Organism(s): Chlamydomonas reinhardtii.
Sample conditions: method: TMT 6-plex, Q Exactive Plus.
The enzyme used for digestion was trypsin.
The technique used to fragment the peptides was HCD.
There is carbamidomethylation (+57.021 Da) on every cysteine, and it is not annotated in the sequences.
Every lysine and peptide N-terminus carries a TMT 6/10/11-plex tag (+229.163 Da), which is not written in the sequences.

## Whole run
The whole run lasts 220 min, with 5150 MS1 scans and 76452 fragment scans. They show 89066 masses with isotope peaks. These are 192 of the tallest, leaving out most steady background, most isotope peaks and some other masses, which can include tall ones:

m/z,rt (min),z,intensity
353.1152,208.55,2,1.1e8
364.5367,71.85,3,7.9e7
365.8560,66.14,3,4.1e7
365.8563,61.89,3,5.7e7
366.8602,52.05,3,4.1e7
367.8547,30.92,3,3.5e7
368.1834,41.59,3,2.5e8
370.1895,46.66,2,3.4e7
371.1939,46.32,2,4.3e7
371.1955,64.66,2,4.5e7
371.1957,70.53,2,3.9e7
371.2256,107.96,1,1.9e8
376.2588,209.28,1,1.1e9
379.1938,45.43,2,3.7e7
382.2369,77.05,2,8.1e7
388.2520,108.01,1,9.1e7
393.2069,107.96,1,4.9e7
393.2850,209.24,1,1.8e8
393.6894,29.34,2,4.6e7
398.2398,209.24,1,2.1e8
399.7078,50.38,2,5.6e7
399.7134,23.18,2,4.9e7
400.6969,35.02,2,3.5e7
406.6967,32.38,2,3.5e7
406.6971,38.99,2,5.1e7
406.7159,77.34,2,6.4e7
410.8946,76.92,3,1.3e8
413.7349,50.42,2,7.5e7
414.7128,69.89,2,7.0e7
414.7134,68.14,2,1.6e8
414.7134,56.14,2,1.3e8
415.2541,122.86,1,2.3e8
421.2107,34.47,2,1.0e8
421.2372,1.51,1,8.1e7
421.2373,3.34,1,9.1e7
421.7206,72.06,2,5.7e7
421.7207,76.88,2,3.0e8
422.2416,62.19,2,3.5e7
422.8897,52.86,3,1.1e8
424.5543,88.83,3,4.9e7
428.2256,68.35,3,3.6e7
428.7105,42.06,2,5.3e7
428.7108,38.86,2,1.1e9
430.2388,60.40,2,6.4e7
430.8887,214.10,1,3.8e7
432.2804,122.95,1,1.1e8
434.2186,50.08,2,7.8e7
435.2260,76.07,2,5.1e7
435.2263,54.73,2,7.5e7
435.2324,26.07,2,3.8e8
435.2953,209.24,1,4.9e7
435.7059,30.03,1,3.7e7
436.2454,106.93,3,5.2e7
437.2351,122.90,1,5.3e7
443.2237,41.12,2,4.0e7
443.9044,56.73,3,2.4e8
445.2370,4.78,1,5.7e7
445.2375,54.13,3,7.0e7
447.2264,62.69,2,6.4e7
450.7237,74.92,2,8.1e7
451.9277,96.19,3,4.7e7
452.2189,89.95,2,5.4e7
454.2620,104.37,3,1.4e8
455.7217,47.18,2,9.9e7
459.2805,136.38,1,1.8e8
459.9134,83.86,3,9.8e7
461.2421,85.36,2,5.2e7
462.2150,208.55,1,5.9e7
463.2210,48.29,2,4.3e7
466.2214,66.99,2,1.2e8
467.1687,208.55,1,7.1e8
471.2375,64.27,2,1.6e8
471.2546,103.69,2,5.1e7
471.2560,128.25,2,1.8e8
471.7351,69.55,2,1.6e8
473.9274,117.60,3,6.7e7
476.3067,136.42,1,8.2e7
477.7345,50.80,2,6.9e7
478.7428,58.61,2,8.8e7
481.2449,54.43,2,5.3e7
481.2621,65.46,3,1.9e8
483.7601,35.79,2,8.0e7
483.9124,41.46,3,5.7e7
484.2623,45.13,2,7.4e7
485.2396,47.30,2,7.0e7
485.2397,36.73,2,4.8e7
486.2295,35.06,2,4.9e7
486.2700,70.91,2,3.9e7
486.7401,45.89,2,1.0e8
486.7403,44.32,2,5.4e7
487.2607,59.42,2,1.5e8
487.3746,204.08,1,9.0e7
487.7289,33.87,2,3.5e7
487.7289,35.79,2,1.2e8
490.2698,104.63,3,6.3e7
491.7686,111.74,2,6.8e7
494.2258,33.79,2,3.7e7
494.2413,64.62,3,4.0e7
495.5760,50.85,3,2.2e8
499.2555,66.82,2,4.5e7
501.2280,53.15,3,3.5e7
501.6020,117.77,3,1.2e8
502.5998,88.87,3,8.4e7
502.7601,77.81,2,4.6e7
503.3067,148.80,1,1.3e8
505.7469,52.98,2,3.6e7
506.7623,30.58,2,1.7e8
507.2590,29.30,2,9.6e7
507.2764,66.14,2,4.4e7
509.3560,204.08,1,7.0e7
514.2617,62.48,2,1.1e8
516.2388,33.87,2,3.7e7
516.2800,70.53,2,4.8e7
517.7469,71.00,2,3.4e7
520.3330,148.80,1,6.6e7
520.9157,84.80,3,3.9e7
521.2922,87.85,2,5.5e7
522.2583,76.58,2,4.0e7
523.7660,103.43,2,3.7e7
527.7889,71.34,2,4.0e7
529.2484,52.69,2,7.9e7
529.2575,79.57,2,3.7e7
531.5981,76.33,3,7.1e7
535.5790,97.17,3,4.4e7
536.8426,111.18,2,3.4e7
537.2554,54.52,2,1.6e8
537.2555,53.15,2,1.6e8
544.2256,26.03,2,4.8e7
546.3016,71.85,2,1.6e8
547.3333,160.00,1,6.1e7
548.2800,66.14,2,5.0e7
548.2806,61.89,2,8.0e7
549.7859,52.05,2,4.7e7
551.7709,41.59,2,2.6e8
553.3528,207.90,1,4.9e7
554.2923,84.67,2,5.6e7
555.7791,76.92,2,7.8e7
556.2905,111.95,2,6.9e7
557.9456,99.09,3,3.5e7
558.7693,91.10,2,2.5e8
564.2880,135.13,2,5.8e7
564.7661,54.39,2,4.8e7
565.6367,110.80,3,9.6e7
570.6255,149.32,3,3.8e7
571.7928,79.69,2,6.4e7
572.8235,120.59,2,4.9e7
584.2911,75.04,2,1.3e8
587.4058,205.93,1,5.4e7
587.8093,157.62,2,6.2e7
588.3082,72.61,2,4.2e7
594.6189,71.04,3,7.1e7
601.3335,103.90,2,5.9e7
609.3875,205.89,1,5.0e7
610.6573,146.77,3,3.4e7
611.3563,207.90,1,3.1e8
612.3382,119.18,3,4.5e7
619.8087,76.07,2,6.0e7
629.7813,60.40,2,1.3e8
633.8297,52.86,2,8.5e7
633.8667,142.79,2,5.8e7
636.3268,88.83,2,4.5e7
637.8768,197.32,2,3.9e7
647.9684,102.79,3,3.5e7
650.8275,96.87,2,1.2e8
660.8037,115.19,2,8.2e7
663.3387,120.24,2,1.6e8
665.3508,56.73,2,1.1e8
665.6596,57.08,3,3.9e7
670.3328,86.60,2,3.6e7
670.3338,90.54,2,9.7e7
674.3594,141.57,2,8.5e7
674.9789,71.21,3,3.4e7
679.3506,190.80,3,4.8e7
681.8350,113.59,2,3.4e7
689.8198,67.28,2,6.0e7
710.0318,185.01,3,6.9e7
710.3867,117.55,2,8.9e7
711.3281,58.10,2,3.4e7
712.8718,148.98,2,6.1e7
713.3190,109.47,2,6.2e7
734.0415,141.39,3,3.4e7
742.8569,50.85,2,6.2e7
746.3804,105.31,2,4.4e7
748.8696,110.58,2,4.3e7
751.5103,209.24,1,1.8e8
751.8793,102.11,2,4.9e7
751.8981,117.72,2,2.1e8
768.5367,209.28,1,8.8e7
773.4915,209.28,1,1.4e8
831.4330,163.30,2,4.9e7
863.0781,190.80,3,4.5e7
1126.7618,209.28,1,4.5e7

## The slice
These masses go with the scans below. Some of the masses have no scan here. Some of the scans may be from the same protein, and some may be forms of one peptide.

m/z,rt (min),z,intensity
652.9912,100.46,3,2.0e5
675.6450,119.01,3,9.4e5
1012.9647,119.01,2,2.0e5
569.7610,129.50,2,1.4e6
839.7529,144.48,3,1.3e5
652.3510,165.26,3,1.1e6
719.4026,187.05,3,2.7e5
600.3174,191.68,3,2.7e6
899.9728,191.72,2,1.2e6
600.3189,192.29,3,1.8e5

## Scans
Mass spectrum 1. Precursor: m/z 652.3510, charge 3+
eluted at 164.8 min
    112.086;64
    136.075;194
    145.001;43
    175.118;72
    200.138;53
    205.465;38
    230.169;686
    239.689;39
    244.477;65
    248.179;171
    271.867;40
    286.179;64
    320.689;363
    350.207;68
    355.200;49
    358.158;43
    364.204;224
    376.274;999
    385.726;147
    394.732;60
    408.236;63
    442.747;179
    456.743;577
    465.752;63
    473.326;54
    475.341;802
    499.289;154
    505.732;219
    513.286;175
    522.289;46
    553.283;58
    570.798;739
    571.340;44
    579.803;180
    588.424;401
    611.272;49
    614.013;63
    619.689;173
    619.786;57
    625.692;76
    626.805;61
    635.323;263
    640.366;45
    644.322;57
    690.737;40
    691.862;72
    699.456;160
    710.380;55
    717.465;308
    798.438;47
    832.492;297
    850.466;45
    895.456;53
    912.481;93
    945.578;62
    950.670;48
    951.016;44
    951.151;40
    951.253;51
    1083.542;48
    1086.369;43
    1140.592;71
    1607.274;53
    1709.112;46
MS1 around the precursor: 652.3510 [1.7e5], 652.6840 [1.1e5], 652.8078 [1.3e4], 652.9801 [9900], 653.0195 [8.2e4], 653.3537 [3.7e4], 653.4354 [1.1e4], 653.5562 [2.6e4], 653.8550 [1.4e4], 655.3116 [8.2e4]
Peptide call: RGQS[Phospho]SANLDELVK 95%
From: Uncharacterized protein (CHLRE_12g528250v5, A0A2K3D4L8)
Peak assignments:
    112.086;64 [Imm-R-NH3]
    136.075;194 [?]
    145.001;43 [?]
    175.118;72 [?]
    200.138;53 [?]
    205.465;38 [?]
    230.169;686 [tag ion]
    239.689;39 [?]
    244.477;65 [?]
    248.179;171 [?]
    271.867;40 [?]
    286.179;64 [b3^2]
    320.689;363 [b4-H3PO4^2]
    350.207;68 [?]
    355.200;49 [?]
    358.158;43 [internal-LDE]
    364.204;224 [b5-H3PO4^2]
    376.274;999 [y1]
    385.726;147 [?]
    394.732;60 [?]
    408.236;63 [y5-NH3^2]
    442.747;179 [?]
    456.743;577 [b7-H3PO4^2]
    465.752;63 [?]
    473.326;54 [?]
    475.341;802 [y2]
    499.289;154 [?]
    505.732;219 [b7^2]
    513.286;175 [b8-H3PO4^2]
    522.289;46 [?]
    553.283;58 [?]
    570.798;739 [b9-H3PO4^2]
    571.340;44 [b3]
    579.803;180 [?]
    588.424;401 [y3]
    611.272;49 [b9-NH3^2]
    614.013;63 [?]
    619.689;173 [precursor-H3PO4^3]
    619.786;57 [b9^2]
    625.692;76 [?]
    626.805;61 [?]
    635.323;263 [b10-H3PO4^2]
    640.366;45 [b4-H3PO4]
    644.322;57 [?]
    690.737;40 [?]
    691.862;72 [b11-H3PO4^2]
    699.456;160 [y4-H2O]
    710.380;55 [?]
    717.465;308 [y4]
    798.438;47 [b6-H3PO4]
    832.492;297 [y5]
    850.466;45 [?]
    895.456;53 [?]
    912.481;93 [b7-H3PO4]
    945.578;62 [y6]
    950.670;48 [?]
    951.016;44 [?]
    951.151;40 [?]
    951.253;51 [?]
    1083.542;48 [?]
    1086.369;43 [?]
    1140.592;71 [b9-H3PO4]
    1607.274;53 [?]
    1709.112;46 [?]

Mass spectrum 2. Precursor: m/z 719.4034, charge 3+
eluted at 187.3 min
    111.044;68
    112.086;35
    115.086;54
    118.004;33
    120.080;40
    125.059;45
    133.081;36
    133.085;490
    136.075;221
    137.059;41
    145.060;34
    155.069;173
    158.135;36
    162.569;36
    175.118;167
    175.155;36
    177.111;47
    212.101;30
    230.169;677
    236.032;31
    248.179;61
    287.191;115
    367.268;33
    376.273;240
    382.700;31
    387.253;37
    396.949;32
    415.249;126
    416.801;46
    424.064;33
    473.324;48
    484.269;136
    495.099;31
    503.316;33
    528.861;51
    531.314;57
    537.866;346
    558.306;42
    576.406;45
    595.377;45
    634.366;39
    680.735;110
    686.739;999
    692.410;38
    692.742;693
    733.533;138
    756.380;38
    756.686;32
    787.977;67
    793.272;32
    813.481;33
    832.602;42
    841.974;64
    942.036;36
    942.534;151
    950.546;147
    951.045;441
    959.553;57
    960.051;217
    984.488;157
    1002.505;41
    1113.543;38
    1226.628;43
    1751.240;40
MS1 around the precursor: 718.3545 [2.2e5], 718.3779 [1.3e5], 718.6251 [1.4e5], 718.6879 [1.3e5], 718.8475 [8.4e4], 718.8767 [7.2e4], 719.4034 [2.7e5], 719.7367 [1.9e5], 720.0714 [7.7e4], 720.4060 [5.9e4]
Peptide call: GQS[Phospho]SANLDELVKK 95%
From: Uncharacterized protein (CHLRE_12g528250v5, A0A2K3D4L8)
Peak assignments:
    111.044;68 [?]
    112.086;35 [?]
    115.086;54 [?]
    118.004;33 [?]
    120.080;40 [?]
    125.059;45 [?]
    133.081;36 [?]
    133.085;490 [?]
    136.075;221 [?]
    137.059;41 [?]
    145.060;34 [?]
    155.069;173 [?]
    158.135;36 [?]
    162.569;36 [?]
    175.118;167 [?]
    175.155;36 [?]
    177.111;47 [?]
    212.101;30 [?]
    230.169;677 [tag ion]
    236.032;31 [?]
    248.179;61 [?]
    287.191;115 [b1]
    367.268;33 [y2^2]
    376.273;240 [y1]
    382.700;31 [?]
    387.253;37 [a2]
    396.949;32 [?]
    415.249;126 [b2]
    416.801;46 [y3^2]
    424.064;33 [?]
    473.324;48 [?]
    484.269;136 [b3-H3PO4]
    495.099;31 [?]
    503.316;33 [?]
    528.861;51 [y5-H2O^2]
    531.314;57 [?]
    537.866;346 [y5^2]
    558.306;42 [?]
    576.406;45 [?]
    595.377;45 [y6^2]
    634.366;39 [?]
    680.735;110 [?]
    686.739;999 [precursor-H3PO4^3]
    692.410;38 [?]
    692.742;693 [?]
    733.533;138 [y2]
    756.380;38 [b6-H3PO4]
    756.686;32 [?]
    787.977;67 [y10^2]
    793.272;32 [?]
    813.481;33 [?]
    832.602;42 [y3]
    841.974;64 [b12-H3PO4^2]
    942.036;36 [?]
    942.534;151 [?]
    950.546;147 [?]
    951.045;441 [?]
    959.553;57 [?]
    960.051;217 [?]
    984.488;157 [b8-H3PO4]
    1002.505;41 [?]
    1113.543;38 [b9-H3PO4]
    1226.628;43 [b10-H3PO4]
    1751.240;40 [?]

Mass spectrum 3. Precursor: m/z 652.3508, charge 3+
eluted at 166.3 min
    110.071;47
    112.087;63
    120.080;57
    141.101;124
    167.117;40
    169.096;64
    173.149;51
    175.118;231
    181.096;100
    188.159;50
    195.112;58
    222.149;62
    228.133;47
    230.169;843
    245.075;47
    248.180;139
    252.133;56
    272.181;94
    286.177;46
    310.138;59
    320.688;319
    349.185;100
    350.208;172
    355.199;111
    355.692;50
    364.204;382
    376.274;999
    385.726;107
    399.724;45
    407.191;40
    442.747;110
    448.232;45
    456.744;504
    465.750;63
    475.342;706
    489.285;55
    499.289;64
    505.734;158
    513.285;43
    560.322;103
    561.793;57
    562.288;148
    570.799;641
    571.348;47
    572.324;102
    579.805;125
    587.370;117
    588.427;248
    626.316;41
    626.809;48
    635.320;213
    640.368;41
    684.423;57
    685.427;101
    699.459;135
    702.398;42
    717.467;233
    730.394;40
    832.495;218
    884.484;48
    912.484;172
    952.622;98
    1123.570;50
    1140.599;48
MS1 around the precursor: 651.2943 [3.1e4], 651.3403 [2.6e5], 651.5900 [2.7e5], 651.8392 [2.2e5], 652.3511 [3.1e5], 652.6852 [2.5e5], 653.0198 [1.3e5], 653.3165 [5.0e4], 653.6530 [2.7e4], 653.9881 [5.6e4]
Same precursor as scan 1, but 2 min later. Recurring here: that scan's b3, b3^2, b7^2, y1, y2, y3, y4 and y5.
Peptide call: RGQS[Phospho]SANLDELVK 95%; or RGQSS[Phospho]ANLDELVK 5%
From: Uncharacterized protein (CHLRE_12g528250v5, A0A2K3D4L8)
Peak assignments (first sequence):
    110.071;47 [?]
    112.087;63 [Imm-R-NH3]
    120.080;57 [?]
    141.101;124 [?]
    167.117;40 [?]
    169.096;64 [?]
    173.149;51 [?]
    175.118;231 [?]
    181.096;100 [?]
    188.159;50 [?]
    195.112;58 [?]
    222.149;62 [b2^2]
    228.133;47 [internal-NL]
    230.169;843 [tag ion]
    245.075;47 [internal-DE]
    248.180;139 [?]
    252.133;56 [?]
    272.181;94 [?]
    286.177;46 [b3^2]
    310.138;59 [?]
    320.688;319 [b4-H3PO4^2]
    349.185;100 [?]
    350.208;172 [?]
    355.199;111 [?]
    355.692;50 [?]
    364.204;382 [b5-H3PO4^2]
    376.274;999 [y1]
    385.726;107 [?]
    399.724;45 [b6-H3PO4^2]
    407.191;40 [?]
    442.747;110 [?]
    448.232;45 [?]
    456.744;504 [b7-H3PO4^2]
    465.750;63 [?]
    475.342;706 [y2]
    489.285;55 [?]
    499.289;64 [?]
    505.734;158 [b7^2]
    513.285;43 [b8-H3PO4^2]
    560.322;103 [?]
    561.793;57 [?]
    562.288;148 [?]
    570.799;641 [b9-H3PO4^2]
    571.348;47 [b3]
    572.324;102 [?]
    579.805;125 [?]
    587.370;117 [?]
    588.427;248 [y3]
    626.316;41 [?]
    626.809;48 [?]
    635.320;213 [b10-H3PO4^2]
    640.368;41 [b4-H3PO4]
    684.423;57 [?]
    685.427;101 [?]
    699.459;135 [y4-H2O]
    702.398;42 [?]
    717.467;233 [y4]
    730.394;40 [?]
    832.495;218 [y5]
    884.484;48 [?]
    912.484;172 [b7-H3PO4]
    952.622;98 [?]
    1123.570;50 [?]
    1140.599;48 [b9-H3PO4]

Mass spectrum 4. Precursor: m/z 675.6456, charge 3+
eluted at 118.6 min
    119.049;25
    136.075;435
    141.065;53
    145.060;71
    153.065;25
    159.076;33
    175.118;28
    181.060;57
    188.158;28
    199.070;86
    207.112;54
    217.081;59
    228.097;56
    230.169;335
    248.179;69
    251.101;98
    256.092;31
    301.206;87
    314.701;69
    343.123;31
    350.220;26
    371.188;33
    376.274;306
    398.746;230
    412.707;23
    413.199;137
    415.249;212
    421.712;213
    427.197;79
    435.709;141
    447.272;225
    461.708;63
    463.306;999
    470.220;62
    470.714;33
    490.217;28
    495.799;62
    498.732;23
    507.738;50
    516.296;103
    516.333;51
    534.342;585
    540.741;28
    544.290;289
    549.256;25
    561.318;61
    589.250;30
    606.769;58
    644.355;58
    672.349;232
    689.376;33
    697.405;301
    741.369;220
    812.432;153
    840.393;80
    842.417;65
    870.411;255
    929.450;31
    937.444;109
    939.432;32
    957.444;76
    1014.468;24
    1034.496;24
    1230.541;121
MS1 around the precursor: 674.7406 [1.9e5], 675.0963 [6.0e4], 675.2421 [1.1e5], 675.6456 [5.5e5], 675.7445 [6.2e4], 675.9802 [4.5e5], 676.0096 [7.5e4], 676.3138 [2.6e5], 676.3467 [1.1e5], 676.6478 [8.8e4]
Peptide call: ANEQS[Phospho]ESGTDYASK 99%
From: Serine/threonine-protein phosphatase 2A 55 kDa regulatory subunit B (CHLRE_01g055420v5, A8JCR1)
Peak assignments:
    119.049;25 [?]
    136.075;435 [Imm-Y]
    141.065;53 [internal-GT-H2O]
    145.060;71 [internal-SG]
    153.065;25 [?]
    159.076;33 [internal-GT]
    175.118;28 [?]
    181.060;57 [?]
    188.158;28 [?]
    199.070;86 [internal-ES-H2O]
    207.112;54 [?]
    217.081;59 [internal-ES]
    228.097;56 [?]
    230.169;335 [tag ion]
    248.179;69 [?]
    251.101;98 [?]
    256.092;31 [?]
    301.206;87 [b1]
    314.701;69 [?]
    343.123;31 [?]
    350.220;26 [?]
    371.188;33 [?]
    376.274;306 [y1]
    398.746;230 [?]
    412.707;23 [?]
    413.199;137 [?]
    415.249;212 [b2]
    421.712;213 [?]
    427.197;79 [?]
    435.709;141 [?]
    447.272;225 [?]
    461.708;63 [?]
    463.306;999 [y2]
    470.220;62 [?]
    470.714;33 [?]
    490.217;28 [?]
    495.799;62 [?]
    498.732;23 [?]
    507.738;50 [?]
    516.296;103 [a3]
    516.333;51 [y3-H2O]
    534.342;585 [y3]
    540.741;28 [?]
    544.290;289 [b3]
    549.256;25 [?]
    561.318;61 [?]
    589.250;30 [?]
    606.769;58 [?]
    644.355;58 [a4]
    672.349;232 [b4]
    689.376;33 [?]
    697.405;301 [y4]
    741.369;220 [b5-H3PO4]
    812.432;153 [y5]
    840.393;80 [?]
    842.417;65 [?]
    870.411;255 [b6-H3PO4]
    929.450;31 [?]
    937.444;109 [?]
    939.432;32 [?]
    957.444;76 [b7-H3PO4]
    1014.468;24 [b8-H3PO4]
    1034.496;24 [?]
    1230.541;121 [b10-H3PO4]

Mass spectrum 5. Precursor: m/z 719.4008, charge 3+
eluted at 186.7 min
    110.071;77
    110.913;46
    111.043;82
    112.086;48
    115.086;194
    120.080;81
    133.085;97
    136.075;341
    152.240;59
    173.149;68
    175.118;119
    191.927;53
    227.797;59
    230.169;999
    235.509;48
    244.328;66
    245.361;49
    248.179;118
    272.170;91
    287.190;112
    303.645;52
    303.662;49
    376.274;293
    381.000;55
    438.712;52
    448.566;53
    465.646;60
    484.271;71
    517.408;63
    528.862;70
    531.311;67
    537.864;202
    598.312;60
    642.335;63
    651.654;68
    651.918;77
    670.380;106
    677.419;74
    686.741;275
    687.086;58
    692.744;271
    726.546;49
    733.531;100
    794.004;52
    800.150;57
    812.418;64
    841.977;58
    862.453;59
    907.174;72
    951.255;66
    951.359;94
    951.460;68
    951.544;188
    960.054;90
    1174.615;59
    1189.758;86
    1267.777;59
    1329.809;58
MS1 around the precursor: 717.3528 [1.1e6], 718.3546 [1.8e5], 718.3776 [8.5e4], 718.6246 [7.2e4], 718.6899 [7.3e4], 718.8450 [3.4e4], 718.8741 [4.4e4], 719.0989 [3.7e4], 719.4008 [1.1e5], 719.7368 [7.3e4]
The same precursor as scan 2. The peaks in common include that scan's b1, y1, y2 and y5^2.
Peptide call: GQS[Phospho]SANLDELVKK 80%; or GQSS[Phospho]ANLDELVKK 20%
From: Uncharacterized protein (CHLRE_12g528250v5, A0A2K3D4L8)
Peak assignments (first sequence):
    110.071;77 [?]
    110.913;46 [?]
    111.043;82 [?]
    112.086;48 [?]
    115.086;194 [?]
    120.080;81 [?]
    133.085;97 [?]
    136.075;341 [?]
    152.240;59 [?]
    173.149;68 [?]
    175.118;119 [?]
    191.927;53 [?]
    227.797;59 [?]
    230.169;999 [tag ion]
    235.509;48 [?]
    244.328;66 [?]
    245.361;49 [?]
    248.179;118 [?]
    272.170;91 [?]
    287.190;112 [b1]
    303.645;52 [?]
    303.662;49 [?]
    376.274;293 [y1]
    381.000;55 [?]
    438.712;52 [?]
    448.566;53 [?]
    465.646;60 [?]
    484.271;71 [b3-H3PO4]
    517.408;63 [?]
    528.862;70 [y5-H2O^2]
    531.311;67 [?]
    537.864;202 [y5^2]
    598.312;60 [?]
    642.335;63 [b5-H3PO4]
    651.654;68 [?]
    651.918;77 [y7^2]
    670.380;106 [?]
    677.419;74 [?]
    686.741;275 [precursor-H3PO4^3]
    687.086;58 [?]
    692.744;271 [?]
    726.546;49 [?]
    733.531;100 [y2]
    794.004;52 [?]
    800.150;57 [?]
    812.418;64 [?]
    841.977;58 [b12-H3PO4^2]
    862.453;59 [?]
    907.174;72 [?]
    951.255;66 [?]
    951.359;94 [?]
    951.460;68 [?]
    951.544;188 [?]
    960.054;90 [?]
    1174.615;59 [?]
    1189.758;86 [y6]
    1267.777;59 [?]
    1329.809;58 [?]

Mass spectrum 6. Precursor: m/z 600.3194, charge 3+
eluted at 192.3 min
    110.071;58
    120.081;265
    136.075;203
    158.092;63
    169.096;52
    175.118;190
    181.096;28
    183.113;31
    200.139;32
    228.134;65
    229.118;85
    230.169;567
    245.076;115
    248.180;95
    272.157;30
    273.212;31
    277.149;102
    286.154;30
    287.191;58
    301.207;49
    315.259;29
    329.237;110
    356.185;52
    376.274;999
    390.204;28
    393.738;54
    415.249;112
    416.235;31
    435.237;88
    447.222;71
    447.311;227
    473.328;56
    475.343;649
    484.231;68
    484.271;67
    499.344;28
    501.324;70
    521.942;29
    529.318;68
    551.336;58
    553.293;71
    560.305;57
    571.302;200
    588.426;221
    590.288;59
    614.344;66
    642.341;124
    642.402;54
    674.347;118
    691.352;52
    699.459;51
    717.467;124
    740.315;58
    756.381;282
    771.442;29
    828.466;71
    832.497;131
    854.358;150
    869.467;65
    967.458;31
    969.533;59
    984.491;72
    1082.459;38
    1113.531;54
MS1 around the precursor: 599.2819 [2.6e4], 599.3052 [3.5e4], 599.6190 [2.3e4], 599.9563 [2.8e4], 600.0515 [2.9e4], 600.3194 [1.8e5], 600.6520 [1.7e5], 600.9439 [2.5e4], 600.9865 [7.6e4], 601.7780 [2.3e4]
Compared with scan 3, the neutral mass is about 156.09 Da lighter. The peaks in common include scan 3's y1, y2, y3, y4 and y5. Moved by the same mass: that scan's b3 to 415.25 (b2 here).
Peptide call: GQS[Phospho]SANLDELVK 80%; or GQSS[Phospho]ANLDELVK 20%
From: Uncharacterized protein (CHLRE_12g528250v5, A0A2K3D4L8)
Peak assignments (first sequence):
    110.071;58 [?]
    120.081;265 [?]
    136.075;203 [?]
    158.092;63 [?]
    169.096;52 [?]
    175.118;190 [?]
    181.096;28 [?]
    183.113;31 [?]
    200.139;32 [internal-NL-CO]
    228.134;65 [internal-NL]
    229.118;85 [internal-LD]
    230.169;567 [tag ion]
    245.076;115 [internal-DE]
    248.180;95 [?]
    272.157;30 [?]
    273.212;31 [?]
    277.149;102 [?]
    286.154;30 [?]
    287.191;58 [b1]
    301.207;49 [?]
    315.259;29 [?]
    329.237;110 [?]
    356.185;52 [?]
    376.274;999 [y1]
    390.204;28 [?]
    393.738;54 [?]
    415.249;112 [b2]
    416.235;31 [?]
    435.237;88 [?]
    447.222;71 [?]
    447.311;227 [?]
    473.328;56 [?]
    475.343;649 [y2]
    484.231;68 [?]
    484.271;67 [b3-H3PO4]
    499.344;28 [?]
    501.324;70 [?]
    521.942;29 [?]
    529.318;68 [?]
    551.336;58 [?]
    553.293;71 [?]
    560.305;57 [?]
    571.302;200 [b4-H3PO4]
    588.426;221 [y3]
    590.288;59 [?]
    614.344;66 [?]
    642.341;124 [b5-H3PO4]
    642.402;54 [?]
    674.347;118 [?]
    691.352;52 [?]
    699.459;51 [y4-H2O]
    717.467;124 [y4]
    740.315;58 [b5]
    756.381;282 [b6-H3PO4]
    771.442;29 [?]
    828.466;71 [?]
    832.497;131 [y5]
    854.358;150 [b6]
    869.467;65 [b7-H3PO4]
    967.458;31 [?]
    969.533;59 [?]
    984.491;72 [b8-H3PO4]
    1082.459;38 [b8]
    1113.531;54 [b9-H3PO4]

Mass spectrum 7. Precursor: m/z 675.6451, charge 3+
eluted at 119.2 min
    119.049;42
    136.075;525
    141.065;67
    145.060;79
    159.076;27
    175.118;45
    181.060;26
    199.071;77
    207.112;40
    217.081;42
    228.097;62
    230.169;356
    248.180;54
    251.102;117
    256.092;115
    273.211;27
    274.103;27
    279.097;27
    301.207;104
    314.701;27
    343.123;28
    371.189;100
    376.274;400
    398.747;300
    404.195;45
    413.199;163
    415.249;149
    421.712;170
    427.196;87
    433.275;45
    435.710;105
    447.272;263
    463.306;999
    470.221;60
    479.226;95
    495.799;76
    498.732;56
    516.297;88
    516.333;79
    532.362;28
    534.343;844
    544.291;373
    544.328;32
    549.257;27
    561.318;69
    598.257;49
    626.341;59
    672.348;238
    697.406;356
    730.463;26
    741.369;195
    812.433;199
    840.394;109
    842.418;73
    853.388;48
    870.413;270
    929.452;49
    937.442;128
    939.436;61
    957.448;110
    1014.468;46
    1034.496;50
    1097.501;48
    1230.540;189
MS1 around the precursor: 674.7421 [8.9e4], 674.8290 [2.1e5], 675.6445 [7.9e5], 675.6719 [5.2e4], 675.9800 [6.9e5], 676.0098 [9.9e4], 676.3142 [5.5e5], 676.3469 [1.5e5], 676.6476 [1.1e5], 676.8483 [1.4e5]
The same precursor as scan 4. Recurring here: scan 4's b2, b3, b4, y1, y2, y3, y4 and y5.
Peptide call: ANEQS[Phospho]ESGTDYASK 99%
From: Serine/threonine-protein phosphatase 2A 55 kDa regulatory subunit B (CHLRE_01g055420v5, A8JCR1)
Peak assignments:
    119.049;42 [?]
    136.075;525 [Imm-Y]
    141.065;67 [internal-GT-H2O]
    145.060;79 [internal-SG]
    159.076;27 [internal-GT]
    175.118;45 [?]
    181.060;26 [?]
    199.071;77 [internal-ES-H2O]
    207.112;40 [?]
    217.081;42 [internal-ES]
    228.097;62 [?]
    230.169;356 [tag ion]
    248.180;54 [?]
    251.102;117 [internal-DY-CO]
    256.092;115 [internal-ESG-H2O]
    273.211;27 [a1]
    274.103;27 [internal-ESG]
    279.097;27 [internal-DY]
    301.207;104 [b1]
    314.701;27 [?]
    343.123;28 [?]
    371.189;100 [?]
    376.274;400 [y1]
    398.747;300 [?]
    404.195;45 [?]
    413.199;163 [?]
    415.249;149 [b2]
    421.712;170 [?]
    427.196;87 [?]
    433.275;45 [?]
    435.710;105 [?]
    447.272;263 [?]
    463.306;999 [y2]
    470.221;60 [?]
    479.226;95 [?]
    495.799;76 [?]
    498.732;56 [?]
    516.297;88 [a3]
    516.333;79 [y3-H2O]
    532.362;28 [?]
    534.343;844 [y3]
    544.291;373 [b3]
    544.328;32 [?]
    549.257;27 [?]
    561.318;69 [?]
    598.257;49 [?]
    626.341;59 [?]
    672.348;238 [b4]
    697.406;356 [y4]
    730.463;26 [?]
    741.369;195 [b5-H3PO4]
    812.433;199 [y5]
    840.394;109 [?]
    842.418;73 [?]
    853.388;48 [?]
    870.413;270 [b6-H3PO4]
    929.452;49 [?]
    937.442;128 [?]
    939.436;61 [?]
    957.448;110 [b7-H3PO4]
    1014.468;46 [b8-H3PO4]
    1034.496;50 [?]
    1097.501;48 [?]
    1230.540;189 [b10-H3PO4]

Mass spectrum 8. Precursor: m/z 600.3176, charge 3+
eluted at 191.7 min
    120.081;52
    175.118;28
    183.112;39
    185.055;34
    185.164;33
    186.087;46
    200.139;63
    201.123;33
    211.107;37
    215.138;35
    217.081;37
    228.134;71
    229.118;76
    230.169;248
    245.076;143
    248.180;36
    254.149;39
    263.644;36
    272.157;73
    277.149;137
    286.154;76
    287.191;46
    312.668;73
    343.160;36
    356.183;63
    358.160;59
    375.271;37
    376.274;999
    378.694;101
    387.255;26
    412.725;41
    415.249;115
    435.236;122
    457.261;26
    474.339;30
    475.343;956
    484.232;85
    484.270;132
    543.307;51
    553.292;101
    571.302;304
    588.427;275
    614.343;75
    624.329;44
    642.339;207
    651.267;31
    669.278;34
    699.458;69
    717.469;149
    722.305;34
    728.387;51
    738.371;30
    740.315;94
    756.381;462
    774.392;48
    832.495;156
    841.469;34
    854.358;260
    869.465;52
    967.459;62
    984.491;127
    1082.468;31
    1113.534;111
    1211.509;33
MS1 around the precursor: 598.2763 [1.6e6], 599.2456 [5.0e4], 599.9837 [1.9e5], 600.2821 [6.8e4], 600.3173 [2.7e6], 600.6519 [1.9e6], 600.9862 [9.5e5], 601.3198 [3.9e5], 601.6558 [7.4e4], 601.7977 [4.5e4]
Against scan 3, the neutral mass is about 156.10 Da lighter. The peaks in common include that scan's y1, y2, y3, y4 and y5. Moved by the same mass: scan 3's b3 to 415.25 (b2 here).
Peptide call: GQS[Phospho]SANLDELVK 95%
From: Uncharacterized protein (CHLRE_12g528250v5, A0A2K3D4L8)
Peak assignments:
    120.081;52 [?]
    175.118;28 [?]
    183.112;39 [?]
    185.055;34 [?]
    185.164;33 [?]
    186.087;46 [internal-AN]
    200.139;63 [internal-NL-CO]
    201.123;33 [internal-LD-CO]
    211.107;37 [?]
    215.138;35 [?]
    217.081;37 [internal-DE-CO]
    228.134;71 [internal-NL]
    229.118;76 [internal-LD]
    230.169;248 [tag ion]
    245.076;143 [internal-DE]
    248.180;36 [?]
    254.149;39 [?]
    263.644;36 [?]
    272.157;73 [?]
    277.149;137 [?]
    286.154;76 [?]
    287.191;46 [b1]
    312.668;73 [?]
    343.160;36 [internal-NLD]
    356.183;63 [?]
    358.160;59 [internal-LDE]
    375.271;37 [?]
    376.274;999 [y1]
    378.694;101 [?]
    387.255;26 [a2]
    412.725;41 [?]
    415.249;115 [b2]
    435.236;122 [?]
    457.261;26 [?]
    474.339;30 [?]
    475.343;956 [y2]
    484.232;85 [?]
    484.270;132 [b3-H3PO4]
    543.307;51 [?]
    553.292;101 [?]
    571.302;304 [b4-H3PO4]
    588.427;275 [y3]
    614.343;75 [?]
    624.329;44 [?]
    642.339;207 [b5-H3PO4]
    651.267;31 [b4-H2O]
    669.278;34 [b4]
    699.458;69 [y4-H2O]
    717.469;149 [y4]
    722.305;34 [b5-H2O]
    728.387;51 [?]
    738.371;30 [?]
    740.315;94 [b5]
    756.381;462 [b6-H3PO4]
    774.392;48 [?]
    832.495;156 [y5]
    841.469;34 [?]
    854.358;260 [b6]
    869.465;52 [b7-H3PO4]
    967.459;62 [?]
    984.491;127 [b8-H3PO4]
    1082.468;31 [b8]
    1113.534;111 [b9-H3PO4]
    1211.509;33 [b9]

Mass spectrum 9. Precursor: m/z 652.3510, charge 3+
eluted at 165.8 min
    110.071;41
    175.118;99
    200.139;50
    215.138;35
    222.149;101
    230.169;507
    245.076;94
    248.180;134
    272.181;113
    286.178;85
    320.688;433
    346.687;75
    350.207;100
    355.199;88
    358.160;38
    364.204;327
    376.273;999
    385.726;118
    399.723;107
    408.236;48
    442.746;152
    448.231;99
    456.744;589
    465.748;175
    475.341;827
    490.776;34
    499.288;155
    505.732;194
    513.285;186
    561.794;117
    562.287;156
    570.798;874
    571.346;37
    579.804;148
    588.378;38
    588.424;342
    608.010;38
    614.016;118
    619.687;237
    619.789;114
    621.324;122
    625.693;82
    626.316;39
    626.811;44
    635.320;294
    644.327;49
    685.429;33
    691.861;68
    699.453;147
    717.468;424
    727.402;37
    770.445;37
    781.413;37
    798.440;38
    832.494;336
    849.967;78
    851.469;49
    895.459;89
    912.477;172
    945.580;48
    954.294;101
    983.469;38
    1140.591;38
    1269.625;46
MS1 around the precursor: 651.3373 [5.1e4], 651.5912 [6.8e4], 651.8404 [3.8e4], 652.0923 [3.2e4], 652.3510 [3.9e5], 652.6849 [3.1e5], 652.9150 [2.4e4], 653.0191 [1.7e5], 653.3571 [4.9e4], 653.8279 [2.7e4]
Same precursor as scan 1. Recurring here: scan 1's b7^2, b9^2, y1, y2, y3, y4, y5 and y6.
Peptide call: RGQS[Phospho]SANLDELVK 95%
From: Uncharacterized protein (CHLRE_12g528250v5, A0A2K3D4L8)
Peak assignments:
    110.071;41 [?]
    175.118;99 [?]
    200.139;50 [?]
    215.138;35 [?]
    222.149;101 [b2^2]
    230.169;507 [tag ion]
    245.076;94 [internal-DE]
    248.180;134 [?]
    272.181;113 [?]
    286.178;85 [b3^2]
    320.688;433 [b4-H3PO4^2]
    346.687;75 [?]
    350.207;100 [?]
    355.199;88 [?]
    358.160;38 [internal-LDE]
    364.204;327 [b5-H3PO4^2]
    376.273;999 [y1]
    385.726;118 [?]
    399.723;107 [b6-H3PO4^2]
    408.236;48 [y5-NH3^2]
    442.746;152 [?]
    448.231;99 [?]
    456.744;589 [b7-H3PO4^2]
    465.748;175 [?]
    475.341;827 [y2]
    490.776;34 [?]
    499.288;155 [?]
    505.732;194 [b7^2]
    513.285;186 [b8-H3PO4^2]
    561.794;117 [?]
    562.287;156 [?]
    570.798;874 [b9-H3PO4^2]
    571.346;37 [b3]
    579.804;148 [?]
    588.378;38 [?]
    588.424;342 [y3]
    608.010;38 [?]
    614.016;118 [?]
    619.687;237 [precursor-H3PO4^3]
    619.789;114 [b9^2]
    621.324;122 [?]
    625.693;82 [?]
    626.316;39 [?]
    626.811;44 [?]
    635.320;294 [b10-H3PO4^2]
    644.327;49 [?]
    685.429;33 [?]
    691.861;68 [b11-H3PO4^2]
    699.453;147 [y4-H2O]
    717.468;424 [y4]
    727.402;37 [b5-H3PO4]
    770.445;37 [?]
    781.413;37 [?]
    798.440;38 [b6-H3PO4]
    832.494;336 [y5]
    849.967;78 [?]
    851.469;49 [?]
    895.459;89 [?]
    912.477;172 [b7-H3PO4]
    945.580;48 [y6]
    954.294;101 [?]
    983.469;38 [?]
    1140.591;38 [b9-H3PO4]
    1269.625;46 [b10-H3PO4]

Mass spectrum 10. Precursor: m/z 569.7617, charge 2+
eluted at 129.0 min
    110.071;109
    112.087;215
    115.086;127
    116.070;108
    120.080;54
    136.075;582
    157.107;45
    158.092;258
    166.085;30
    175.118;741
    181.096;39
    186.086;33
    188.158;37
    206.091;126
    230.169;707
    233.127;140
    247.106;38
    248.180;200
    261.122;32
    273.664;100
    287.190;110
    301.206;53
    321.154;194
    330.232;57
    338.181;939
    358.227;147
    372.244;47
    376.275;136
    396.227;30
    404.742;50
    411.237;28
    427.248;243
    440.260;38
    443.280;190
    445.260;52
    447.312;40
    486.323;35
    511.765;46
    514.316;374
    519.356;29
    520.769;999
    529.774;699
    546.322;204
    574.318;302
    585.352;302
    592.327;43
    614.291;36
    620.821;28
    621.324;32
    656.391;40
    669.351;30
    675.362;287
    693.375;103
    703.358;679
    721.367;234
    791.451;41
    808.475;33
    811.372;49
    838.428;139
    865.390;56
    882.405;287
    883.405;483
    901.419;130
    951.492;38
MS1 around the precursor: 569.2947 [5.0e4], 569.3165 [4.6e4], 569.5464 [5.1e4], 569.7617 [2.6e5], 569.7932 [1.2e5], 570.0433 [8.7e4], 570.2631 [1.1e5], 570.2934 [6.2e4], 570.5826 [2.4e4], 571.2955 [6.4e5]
Peptide call: GAS[Phospho]FEYR 99%
From: Serine/threonine-protein phosphatase 2A 55 kDa regulatory subunit B (CHLRE_01g055420v5, A8JCR1)
Peak assignments:
    110.071;109 [?]
    112.087;215 [Imm-R-NH3]
    115.086;127 [?]
    116.070;108 [?]
    120.080;54 [Imm-F]
    136.075;582 [Imm-Y]
    157.107;45 [y1-H2O]
    158.092;258 [y1-NH3]
    166.085;30 [?]
    175.118;741 [y1]
    181.096;39 [?]
    186.086;33 [?]
    188.158;37 [?]
    206.091;126 [?]
    230.169;707 [tag ion]
    233.127;140 [?]
    247.106;38 [?]
    248.180;200 [?]
    261.122;32 [?]
    273.664;100 [?]
    287.190;110 [b1]
    301.206;53 [?]
    321.154;194 [y2-NH3]
    330.232;57 [a2]
    338.181;939 [y2]
    358.227;147 [b2]
    372.244;47 [?]
    376.275;136 [?]
    396.227;30 [?]
    404.742;50 [?]
    411.237;28 [?]
    427.248;243 [b3-H3PO4]
    440.260;38 [?]
    443.280;190 [?]
    445.260;52 [?]
    447.312;40 [?]
    486.323;35 [?]
    511.765;46 [?]
    514.316;374 [?]
    519.356;29 [?]
    520.769;999 [precursor-H3PO4^2]
    529.774;699 [?]
    546.322;204 [?]
    574.318;302 [b4-H3PO4]
    585.352;302 [?]
    592.327;43 [?]
    614.291;36 [y4]
    620.821;28 [?]
    621.324;32 [?]
    656.391;40 [?]
    669.351;30 [?]
    675.362;287 [?]
    693.375;103 [?]
    703.358;679 [b5-H3PO4]
    721.367;234 [?]
    791.451;41 [?]
    808.475;33 [?]
    811.372;49 [?]
    838.428;139 [?]
    865.390;56 [?]
    882.405;287 [?]
    883.405;483 [?]
    901.419;130 [?]
    951.492;38 [?]

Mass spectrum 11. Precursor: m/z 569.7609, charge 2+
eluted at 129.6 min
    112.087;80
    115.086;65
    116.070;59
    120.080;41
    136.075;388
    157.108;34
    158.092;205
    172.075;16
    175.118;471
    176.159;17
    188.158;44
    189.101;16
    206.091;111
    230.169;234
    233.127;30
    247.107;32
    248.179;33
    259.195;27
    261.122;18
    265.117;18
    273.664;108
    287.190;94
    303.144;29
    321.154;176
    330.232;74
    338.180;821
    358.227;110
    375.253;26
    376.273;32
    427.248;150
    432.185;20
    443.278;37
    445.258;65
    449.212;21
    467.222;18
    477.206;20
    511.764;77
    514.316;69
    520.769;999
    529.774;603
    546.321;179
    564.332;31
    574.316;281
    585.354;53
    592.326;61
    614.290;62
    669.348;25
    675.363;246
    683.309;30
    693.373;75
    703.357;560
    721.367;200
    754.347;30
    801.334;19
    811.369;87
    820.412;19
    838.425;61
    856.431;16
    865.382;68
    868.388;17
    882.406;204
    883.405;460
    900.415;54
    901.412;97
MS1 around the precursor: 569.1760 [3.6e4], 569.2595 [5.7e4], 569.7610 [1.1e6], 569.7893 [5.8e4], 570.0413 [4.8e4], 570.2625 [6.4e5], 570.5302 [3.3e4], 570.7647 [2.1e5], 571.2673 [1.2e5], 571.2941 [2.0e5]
The same precursor as scan 10. Shared peaks include that scan's b1, b2, y1, y2 and y4.
Peptide call: GAS[Phospho]FEYR 99%
From: Serine/threonine-protein phosphatase 2A 55 kDa regulatory subunit B (CHLRE_01g055420v5, A8JCR1)
Peak assignments:
    112.087;80 [Imm-R-NH3]
    115.086;65 [?]
    116.070;59 [?]
    120.080;41 [Imm-F]
    136.075;388 [Imm-Y]
    157.108;34 [y1-H2O]
    158.092;205 [y1-NH3]
    172.075;16 [?]
    175.118;471 [y1]
    176.159;17 [?]
    188.158;44 [?]
    189.101;16 [?]
    206.091;111 [?]
    230.169;234 [tag ion]
    233.127;30 [?]
    247.107;32 [?]
    248.179;33 [?]
    259.195;27 [a1]
    261.122;18 [?]
    265.117;18 [?]
    273.664;108 [?]
    287.190;94 [b1]
    303.144;29 [?]
    321.154;176 [y2-NH3]
    330.232;74 [a2]
    338.180;821 [y2]
    358.227;110 [b2]
    375.253;26 [?]
    376.273;32 [?]
    427.248;150 [b3-H3PO4]
    432.185;20 [?]
    443.278;37 [?]
    445.258;65 [?]
    449.212;21 [y3-H2O]
    467.222;18 [y3]
    477.206;20 [?]
    511.764;77 [?]
    514.316;69 [?]
    520.769;999 [precursor-H3PO4^2]
    529.774;603 [?]
    546.321;179 [?]
    564.332;31 [?]
    574.316;281 [b4-H3PO4]
    585.354;53 [?]
    592.326;61 [?]
    614.290;62 [y4]
    669.348;25 [?]
    675.363;246 [?]
    683.309;30 [y5-H3PO4]
    693.373;75 [?]
    703.357;560 [b5-H3PO4]
    721.367;200 [?]
    754.347;30 [y6-H3PO4]
    801.334;19 [b5]
    811.369;87 [?]
    820.412;19 [?]
    838.425;61 [?]
    856.431;16 [?]
    865.382;68 [?]
    868.388;17 [?]
    882.406;204 [?]
    883.405;460 [?]
    900.415;54 [?]
    901.412;97 [?]

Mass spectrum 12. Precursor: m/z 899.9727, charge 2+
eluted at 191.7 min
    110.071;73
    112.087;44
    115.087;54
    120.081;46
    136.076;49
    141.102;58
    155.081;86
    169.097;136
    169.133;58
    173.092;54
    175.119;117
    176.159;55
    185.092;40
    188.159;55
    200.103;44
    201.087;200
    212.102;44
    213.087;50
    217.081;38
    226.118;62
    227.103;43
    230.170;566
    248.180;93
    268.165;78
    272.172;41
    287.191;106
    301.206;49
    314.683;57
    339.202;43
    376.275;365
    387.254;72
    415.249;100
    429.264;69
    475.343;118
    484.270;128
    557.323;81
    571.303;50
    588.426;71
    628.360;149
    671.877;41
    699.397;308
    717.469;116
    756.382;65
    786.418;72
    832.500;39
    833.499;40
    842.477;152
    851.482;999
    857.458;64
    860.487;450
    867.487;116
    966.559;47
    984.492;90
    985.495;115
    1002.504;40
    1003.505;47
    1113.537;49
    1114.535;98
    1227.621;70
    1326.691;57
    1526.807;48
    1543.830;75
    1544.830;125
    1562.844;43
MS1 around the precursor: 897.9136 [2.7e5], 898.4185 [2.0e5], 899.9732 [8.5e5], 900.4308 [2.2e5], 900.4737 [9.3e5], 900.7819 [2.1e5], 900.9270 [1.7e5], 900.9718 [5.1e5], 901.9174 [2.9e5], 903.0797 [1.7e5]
The same neutral mass as scan 8, at another charge and at about the same time. Recurring here: that scan's b1, b2, y1, y2, y3, y4 and y5.
Peptide call: GQS[Phospho]SANLDELVK 85%; or GQSS[Phospho]ANLDELVK 15%
From: Uncharacterized protein (CHLRE_12g528250v5, A0A2K3D4L8)
Peak assignments (first sequence):
    110.071;73 [?]
    112.087;44 [?]
    115.087;54 [?]
    120.081;46 [?]
    136.076;49 [?]
    141.102;58 [?]
    155.081;86 [?]
    169.097;136 [?]
    169.133;58 [?]
    173.092;54 [?]
    175.119;117 [?]
    176.159;55 [?]
    185.092;40 [?]
    188.159;55 [?]
    200.103;44 [?]
    201.087;200 [?]
    212.102;44 [?]
    213.087;50 [?]
    217.081;38 [?]
    226.118;62 [?]
    227.103;43 [?]
    230.170;566 [tag ion]
    248.180;93 [?]
    268.165;78 [?]
    272.172;41 [?]
    287.191;106 [b1]
    301.206;49 [?]
    314.683;57 [?]
    339.202;43 [?]
    376.275;365 [y1]
    387.254;72 [a2]
    415.249;100 [b2]
    429.264;69 [?]
    475.343;118 [y2]
    484.270;128 [b3-H3PO4]
    557.323;81 [y8-NH3^2]
    571.303;50 [b4-H3PO4]
    588.426;71 [y3]
    628.360;149 [?]
    671.877;41 [?]
    699.397;308 [?]
    717.469;116 [y4]
    756.382;65 [b6-H3PO4]
    786.418;72 [?]
    832.500;39 [y5]
    833.499;40 [y5 13C]
    842.477;152 [?]
    851.482;999 [?]
    857.458;64 [?]
    860.487;450 [?]
    867.487;116 [?]
    966.559;47 [?]
    984.492;90 [b8-H3PO4]
    985.495;115 [?]
    1002.504;40 [?]
    1003.505;47 [?]
    1113.537;49 [b9-H3PO4]
    1114.535;98 [?]
    1227.621;70 [?]
    1326.691;57 [?]
    1526.807;48 [?]
    1543.830;75 [?]
    1544.830;125 [?]
    1562.844;43 [?]

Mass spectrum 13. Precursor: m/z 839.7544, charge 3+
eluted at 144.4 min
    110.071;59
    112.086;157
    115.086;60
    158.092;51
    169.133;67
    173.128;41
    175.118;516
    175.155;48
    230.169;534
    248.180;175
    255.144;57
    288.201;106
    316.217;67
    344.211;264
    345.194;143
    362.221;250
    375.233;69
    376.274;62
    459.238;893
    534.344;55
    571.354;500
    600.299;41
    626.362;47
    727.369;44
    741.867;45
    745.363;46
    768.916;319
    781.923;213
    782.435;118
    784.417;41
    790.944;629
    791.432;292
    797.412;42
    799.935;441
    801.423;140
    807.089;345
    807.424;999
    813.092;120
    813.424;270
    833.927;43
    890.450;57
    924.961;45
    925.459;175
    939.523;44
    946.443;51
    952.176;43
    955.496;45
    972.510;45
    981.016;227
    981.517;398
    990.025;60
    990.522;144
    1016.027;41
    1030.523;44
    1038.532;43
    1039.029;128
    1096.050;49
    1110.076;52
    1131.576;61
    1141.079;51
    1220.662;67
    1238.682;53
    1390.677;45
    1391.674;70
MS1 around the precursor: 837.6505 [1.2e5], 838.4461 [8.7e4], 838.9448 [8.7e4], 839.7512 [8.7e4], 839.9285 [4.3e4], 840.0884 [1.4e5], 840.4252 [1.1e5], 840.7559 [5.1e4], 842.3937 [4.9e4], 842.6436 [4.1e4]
Peptide call: NN[Deamidated]GGT[Phospho]ANSPRPNALANSPVSLR 85%; or other 15%
From: Serine/threonine-protein phosphatase 2A 55 kDa regulatory subunit B (CHLRE_01g055420v5, A8JCR1)
Peak assignments:
    110.071;59 [?]
    112.086;157 [Imm-R-NH3]
    115.086;60 [?]
    158.092;51 [y1-NH3]
    169.133;67 [?]
    173.128;41 [?]
    175.118;516 [y1]
    175.155;48 [?]
    230.169;534 [tag ion]
    248.180;175 [?]
    255.144;57 [?]
    288.201;106 [y2]
    316.217;67 [a1]
    344.211;264 [b1]
    345.194;143 [?]
    362.221;250 [?]
    375.233;69 [y3]
    376.274;62 [?]
    459.238;893 [b2]
    534.344;55 [?]
    571.354;500 [y5]
    600.299;41 [?]
    626.362;47 [?]
    727.369;44 [?]
    741.867;45 [?]
    745.363;46 [?]
    768.916;319 [?]
    781.923;213 [?]
    782.435;118 [?]
    784.417;41 [?]
    790.944;629 [?]
    791.432;292 [?]
    797.412;42 [?]
    799.935;441 [?]
    801.423;140 [?]
    807.089;345 [precursor-H3PO4^3]
    807.424;999 [?]
    813.092;120 [?]
    813.424;270 [?]
    833.927;43 [?]
    890.450;57 [?]
    924.961;45 [b17-H3PO4^2]
    925.459;175 [?]
    939.523;44 [y9-NH3]
    946.443;51 [?]
    952.176;43 [?]
    955.496;45 [?]
    972.510;45 [?]
    981.016;227 [y20-H3PO4^2]
    981.517;398 [y20-H3PO4^2 13C]
    990.025;60 [?]
    990.522;144 [?]
    1016.027;41 [?]
    1030.523;44 [?]
    1038.532;43 [y21-H3PO4^2]
    1039.029;128 [?]
    1096.050;49 [?]
    1110.076;52 [?]
    1131.576;61 [?]
    1141.079;51 [?]
    1220.662;67 [y12-H2O]
    1238.682;53 [y12]
    1390.677;45 [?]
    1391.674;70 [?]

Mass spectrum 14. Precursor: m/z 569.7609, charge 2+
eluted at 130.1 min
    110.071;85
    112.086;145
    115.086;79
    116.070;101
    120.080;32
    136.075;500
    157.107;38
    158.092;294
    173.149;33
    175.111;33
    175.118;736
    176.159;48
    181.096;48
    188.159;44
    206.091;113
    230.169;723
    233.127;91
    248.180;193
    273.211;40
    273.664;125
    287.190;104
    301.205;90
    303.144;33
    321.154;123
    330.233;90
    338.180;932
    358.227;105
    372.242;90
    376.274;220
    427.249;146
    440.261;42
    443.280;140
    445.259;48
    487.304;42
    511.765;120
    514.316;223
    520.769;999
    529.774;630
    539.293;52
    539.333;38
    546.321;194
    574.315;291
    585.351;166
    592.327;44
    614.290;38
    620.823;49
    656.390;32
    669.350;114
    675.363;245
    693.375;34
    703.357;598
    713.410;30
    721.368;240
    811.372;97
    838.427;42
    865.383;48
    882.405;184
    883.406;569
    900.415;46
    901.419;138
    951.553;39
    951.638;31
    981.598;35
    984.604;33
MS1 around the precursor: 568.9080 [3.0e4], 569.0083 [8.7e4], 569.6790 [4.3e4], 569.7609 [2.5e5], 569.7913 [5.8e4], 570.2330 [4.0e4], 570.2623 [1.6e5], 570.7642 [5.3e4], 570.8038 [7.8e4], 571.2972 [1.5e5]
Same precursor as scan 11. The peaks in common include that scan's b1, b2, y1, y2 and y4.
Peptide call: GAS[Phospho]FEYR 99%
From: Serine/threonine-protein phosphatase 2A 55 kDa regulatory subunit B (CHLRE_01g055420v5, A8JCR1)
Peak assignments:
    110.071;85 [?]
    112.086;145 [Imm-R-NH3]
    115.086;79 [?]
    116.070;101 [?]
    120.080;32 [Imm-F]
    136.075;500 [Imm-Y]
    157.107;38 [y1-H2O]
    158.092;294 [y1-NH3]
    173.149;33 [?]
    175.111;33 [?]
    175.118;736 [y1]
    176.159;48 [?]
    181.096;48 [?]
    188.159;44 [?]
    206.091;113 [?]
    230.169;723 [tag ion]
    233.127;91 [?]
    248.180;193 [?]
    273.211;40 [?]
    273.664;125 [?]
    287.190;104 [b1]
    301.205;90 [?]
    303.144;33 [?]
    321.154;123 [y2-NH3]
    330.233;90 [a2]
    338.180;932 [y2]
    358.227;105 [b2]
    372.242;90 [?]
    376.274;220 [?]
    427.249;146 [b3-H3PO4]
    440.261;42 [?]
    443.280;140 [?]
    445.259;48 [?]
    487.304;42 [?]
    511.765;120 [?]
    514.316;223 [?]
    520.769;999 [precursor-H3PO4^2]
    529.774;630 [?]
    539.293;52 [?]
    539.333;38 [?]
    546.321;194 [?]
    574.315;291 [b4-H3PO4]
    585.351;166 [?]
    592.327;44 [?]
    614.290;38 [y4]
    620.823;49 [?]
    656.390;32 [?]
    669.350;114 [?]
    675.363;245 [?]
    693.375;34 [?]
    703.357;598 [b5-H3PO4]
    713.410;30 [?]
    721.368;240 [?]
    811.372;97 [?]
    838.427;42 [?]
    865.383;48 [?]
    882.405;184 [?]
    883.406;569 [?]
    900.415;46 [?]
    901.419;138 [?]
    951.553;39 [?]
    951.638;31 [?]
    981.598;35 [?]
    984.604;33 [?]

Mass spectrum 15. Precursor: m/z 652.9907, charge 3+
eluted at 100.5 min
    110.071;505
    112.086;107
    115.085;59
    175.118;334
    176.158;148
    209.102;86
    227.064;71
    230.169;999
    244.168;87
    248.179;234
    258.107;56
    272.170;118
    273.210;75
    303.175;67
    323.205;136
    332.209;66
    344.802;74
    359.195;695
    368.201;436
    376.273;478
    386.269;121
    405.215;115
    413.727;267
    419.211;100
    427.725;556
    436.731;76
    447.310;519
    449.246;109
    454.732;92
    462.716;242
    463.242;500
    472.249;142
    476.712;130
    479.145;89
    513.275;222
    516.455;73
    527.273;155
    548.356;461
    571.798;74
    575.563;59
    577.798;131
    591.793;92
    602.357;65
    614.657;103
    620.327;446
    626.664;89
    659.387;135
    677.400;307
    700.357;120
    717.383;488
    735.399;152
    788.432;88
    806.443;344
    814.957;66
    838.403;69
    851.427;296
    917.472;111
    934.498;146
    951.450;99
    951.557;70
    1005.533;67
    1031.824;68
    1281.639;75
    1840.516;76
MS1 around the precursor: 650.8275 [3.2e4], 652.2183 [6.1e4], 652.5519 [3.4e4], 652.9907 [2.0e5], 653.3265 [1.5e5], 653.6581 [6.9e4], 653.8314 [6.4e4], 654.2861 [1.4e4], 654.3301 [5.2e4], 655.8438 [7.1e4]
Peptide call: RFS[Phospho]DHAQEETAK 99%
From: Uncharacterized protein (CHLRE_07g351050v5, A0A2K3DLC5)
Peak assignments:
    110.071;505 [Imm-H]
    112.086;107 [Imm-R-NH3]
    115.085;59 [?]
    175.118;334 [?]
    176.158;148 [?]
    209.102;86 [internal-HA]
    227.064;71 [?]
    230.169;999 [tag ion]
    244.168;87 [?]
    248.179;234 [?]
    258.107;56 [internal-QE]
    272.170;118 [?]
    273.210;75 [?]
    303.175;67 [?]
    323.205;136 [?]
    332.209;66 [?]
    344.802;74 [?]
    359.195;695 [b4-H3PO4^2]
    368.201;436 [?]
    376.273;478 [y1]
    386.269;121 [b1]
    405.215;115 [?]
    413.727;267 [?]
    419.211;100 [?]
    427.725;556 [b5-H3PO4^2]
    436.731;76 [?]
    447.310;519 [y2]
    449.246;109 [?]
    454.732;92 [?]
    462.716;242 [?]
    463.242;500 [b6-H3PO4^2]
    472.249;142 [?]
    476.712;130 [b5^2]
    479.145;89 [?]
    513.275;222 [?]
    516.455;73 [?]
    527.273;155 [b7-H3PO4^2]
    548.356;461 [y3]
    571.798;74 [y8^2]
    575.563;59 [?]
    577.798;131 [?]
    591.793;92 [b8-H3PO4^2]
    602.357;65 [b3-H3PO4]
    614.657;103 [?]
    620.327;446 [precursor-H3PO4^3]
    626.664;89 [?]
    659.387;135 [y4-H2O]
    677.400;307 [y4]
    700.357;120 [?]
    717.383;488 [b4-H3PO4]
    735.399;152 [?]
    788.432;88 [y5-H2O]
    806.443;344 [y5]
    814.957;66 [?]
    838.403;69 [?]
    851.427;296 [?]
    917.472;111 [y6-NH3]
    934.498;146 [y6]
    951.450;99 [?]
    951.557;70 [?]
    1005.533;67 [y7]
    1031.824;68 [?]
    1281.639;75 [?]
    1840.516;76 [?]

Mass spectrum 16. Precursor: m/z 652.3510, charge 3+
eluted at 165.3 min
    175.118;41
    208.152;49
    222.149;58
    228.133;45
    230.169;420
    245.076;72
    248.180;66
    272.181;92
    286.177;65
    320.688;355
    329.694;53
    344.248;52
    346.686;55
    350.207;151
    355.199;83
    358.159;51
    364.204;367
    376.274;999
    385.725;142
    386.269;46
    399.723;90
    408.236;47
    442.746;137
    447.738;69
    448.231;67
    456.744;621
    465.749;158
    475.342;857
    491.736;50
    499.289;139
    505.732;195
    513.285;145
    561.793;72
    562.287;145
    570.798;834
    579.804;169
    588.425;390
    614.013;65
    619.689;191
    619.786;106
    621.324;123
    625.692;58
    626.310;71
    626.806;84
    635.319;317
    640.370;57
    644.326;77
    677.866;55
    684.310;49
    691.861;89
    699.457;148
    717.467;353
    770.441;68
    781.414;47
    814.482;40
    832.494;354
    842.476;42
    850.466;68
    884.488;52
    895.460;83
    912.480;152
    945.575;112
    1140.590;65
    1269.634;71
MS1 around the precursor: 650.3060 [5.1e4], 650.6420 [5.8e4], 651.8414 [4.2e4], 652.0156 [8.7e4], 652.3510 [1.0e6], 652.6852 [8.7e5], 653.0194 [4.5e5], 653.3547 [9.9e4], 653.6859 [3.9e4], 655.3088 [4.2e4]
Same precursor as scan 1. Shared peaks include that scan's b7^2, b9^2, y1, y2, y3, y4, y5 and y6.
Peptide call: RGQS[Phospho]SANLDELVK 70%; or RGQSS[Phospho]ANLDELVK 30%
From: Uncharacterized protein (CHLRE_12g528250v5, A0A2K3D4L8)
Peak assignments (first sequence):
    175.118;41 [?]
    208.152;49 [?]
    222.149;58 [b2^2]
    228.133;45 [internal-NL]
    230.169;420 [tag ion]
    245.076;72 [internal-DE]
    248.180;66 [?]
    272.181;92 [?]
    286.177;65 [b3^2]
    320.688;355 [b4-H3PO4^2]
    329.694;53 [?]
    344.248;52 [?]
    346.686;55 [?]
    350.207;151 [?]
    355.199;83 [?]
    358.159;51 [internal-LDE]
    364.204;367 [b5-H3PO4^2]
    376.274;999 [y1]
    385.725;142 [?]
    386.269;46 [b1]
    399.723;90 [b6-H3PO4^2]
    408.236;47 [y5-NH3^2]
    442.746;137 [?]
    447.738;69 [?]
    448.231;67 [?]
    456.744;621 [b7-H3PO4^2]
    465.749;158 [?]
    475.342;857 [y2]
    491.736;50 [?]
    499.289;139 [?]
    505.732;195 [b7^2]
    513.285;145 [b8-H3PO4^2]
    561.793;72 [?]
    562.287;145 [?]
    570.798;834 [b9-H3PO4^2]
    579.804;169 [?]
    588.425;390 [y3]
    614.013;65 [?]
    619.689;191 [precursor-H3PO4^3]
    619.786;106 [b9^2]
    621.324;123 [?]
    625.692;58 [?]
    626.310;71 [?]
    626.806;84 [?]
    635.319;317 [b10-H3PO4^2]
    640.370;57 [b4-H3PO4]
    644.326;77 [?]
    677.866;55 [?]
    684.310;49 [b10^2]
    691.861;89 [b11-H3PO4^2]
    699.457;148 [y4-H2O]
    717.467;353 [y4]
    770.441;68 [?]
    781.414;47 [?]
    814.482;40 [y5-H2O]
    832.494;354 [y5]
    842.476;42 [?]
    850.466;68 [?]
    884.488;52 [?]
    895.460;83 [?]
    912.480;152 [b7-H3PO4]
    945.575;112 [y6]
    1140.590;65 [b9-H3PO4]
    1269.634;71 [b10-H3PO4]

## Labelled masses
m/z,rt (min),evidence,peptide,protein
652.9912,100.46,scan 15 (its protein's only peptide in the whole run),RFS[Phospho]DHAQEETAK,Uncharacterized protein (A0A2K3DLC5) (rests on one peptide)
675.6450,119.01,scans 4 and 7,ANEQS[Phospho]ESGTDYASK,Serine/threonine-protein phosphatase 2A 55 kDa regulatory subunit B (A8JCR1)
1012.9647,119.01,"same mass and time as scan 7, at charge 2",ANEQS[Phospho]ESGTDYASK,Serine/threonine-protein phosphatase 2A 55 kDa regulatory subunit B (A8JCR1)
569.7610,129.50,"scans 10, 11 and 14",GAS[Phospho]FEYR,Serine/threonine-protein phosphatase 2A 55 kDa regulatory subunit B (A8JCR1)
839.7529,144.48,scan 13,NN[Deamidated]GGT[Phospho]ANSPRPNALANSPVSLR,Serine/threonine-protein phosphatase 2A 55 kDa regulatory subunit B (A8JCR1)
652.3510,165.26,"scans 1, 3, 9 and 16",RGQS[Phospho]SANLDELVK,Uncharacterized protein (A0A2K3D4L8)
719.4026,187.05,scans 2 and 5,GQS[Phospho]SANLDELVKK,Uncharacterized protein (A0A2K3D4L8)
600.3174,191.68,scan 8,GQS[Phospho]SANLDELVK,Uncharacterized protein (A0A2K3D4L8)
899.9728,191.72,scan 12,GQS[Phospho]SANLDELVK (site uncertain),Uncharacterized protein (A0A2K3D4L8)
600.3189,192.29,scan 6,GQS[Phospho]SANLDELVK (site uncertain),Uncharacterized protein (A0A2K3D4L8)

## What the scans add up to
- Scans 1, 2, 3, 5, 6, 8, 9, 12 and 16: 3 peptides of Uncharacterized protein (CHLRE_12g528250v5, A0A2K3D4L8). These scans cover residues 47-60 of its 1622 residues.
- Scans 4, 7, 10, 11, 13 and 14: 3 peptides of Serine/threonine-protein phosphatase 2A 55 kDa regulatory subunit B (CHLRE_01g055420v5, A8JCR1). These scans cover residues 77-83, 152-173 and 439-452 of its 478 residues.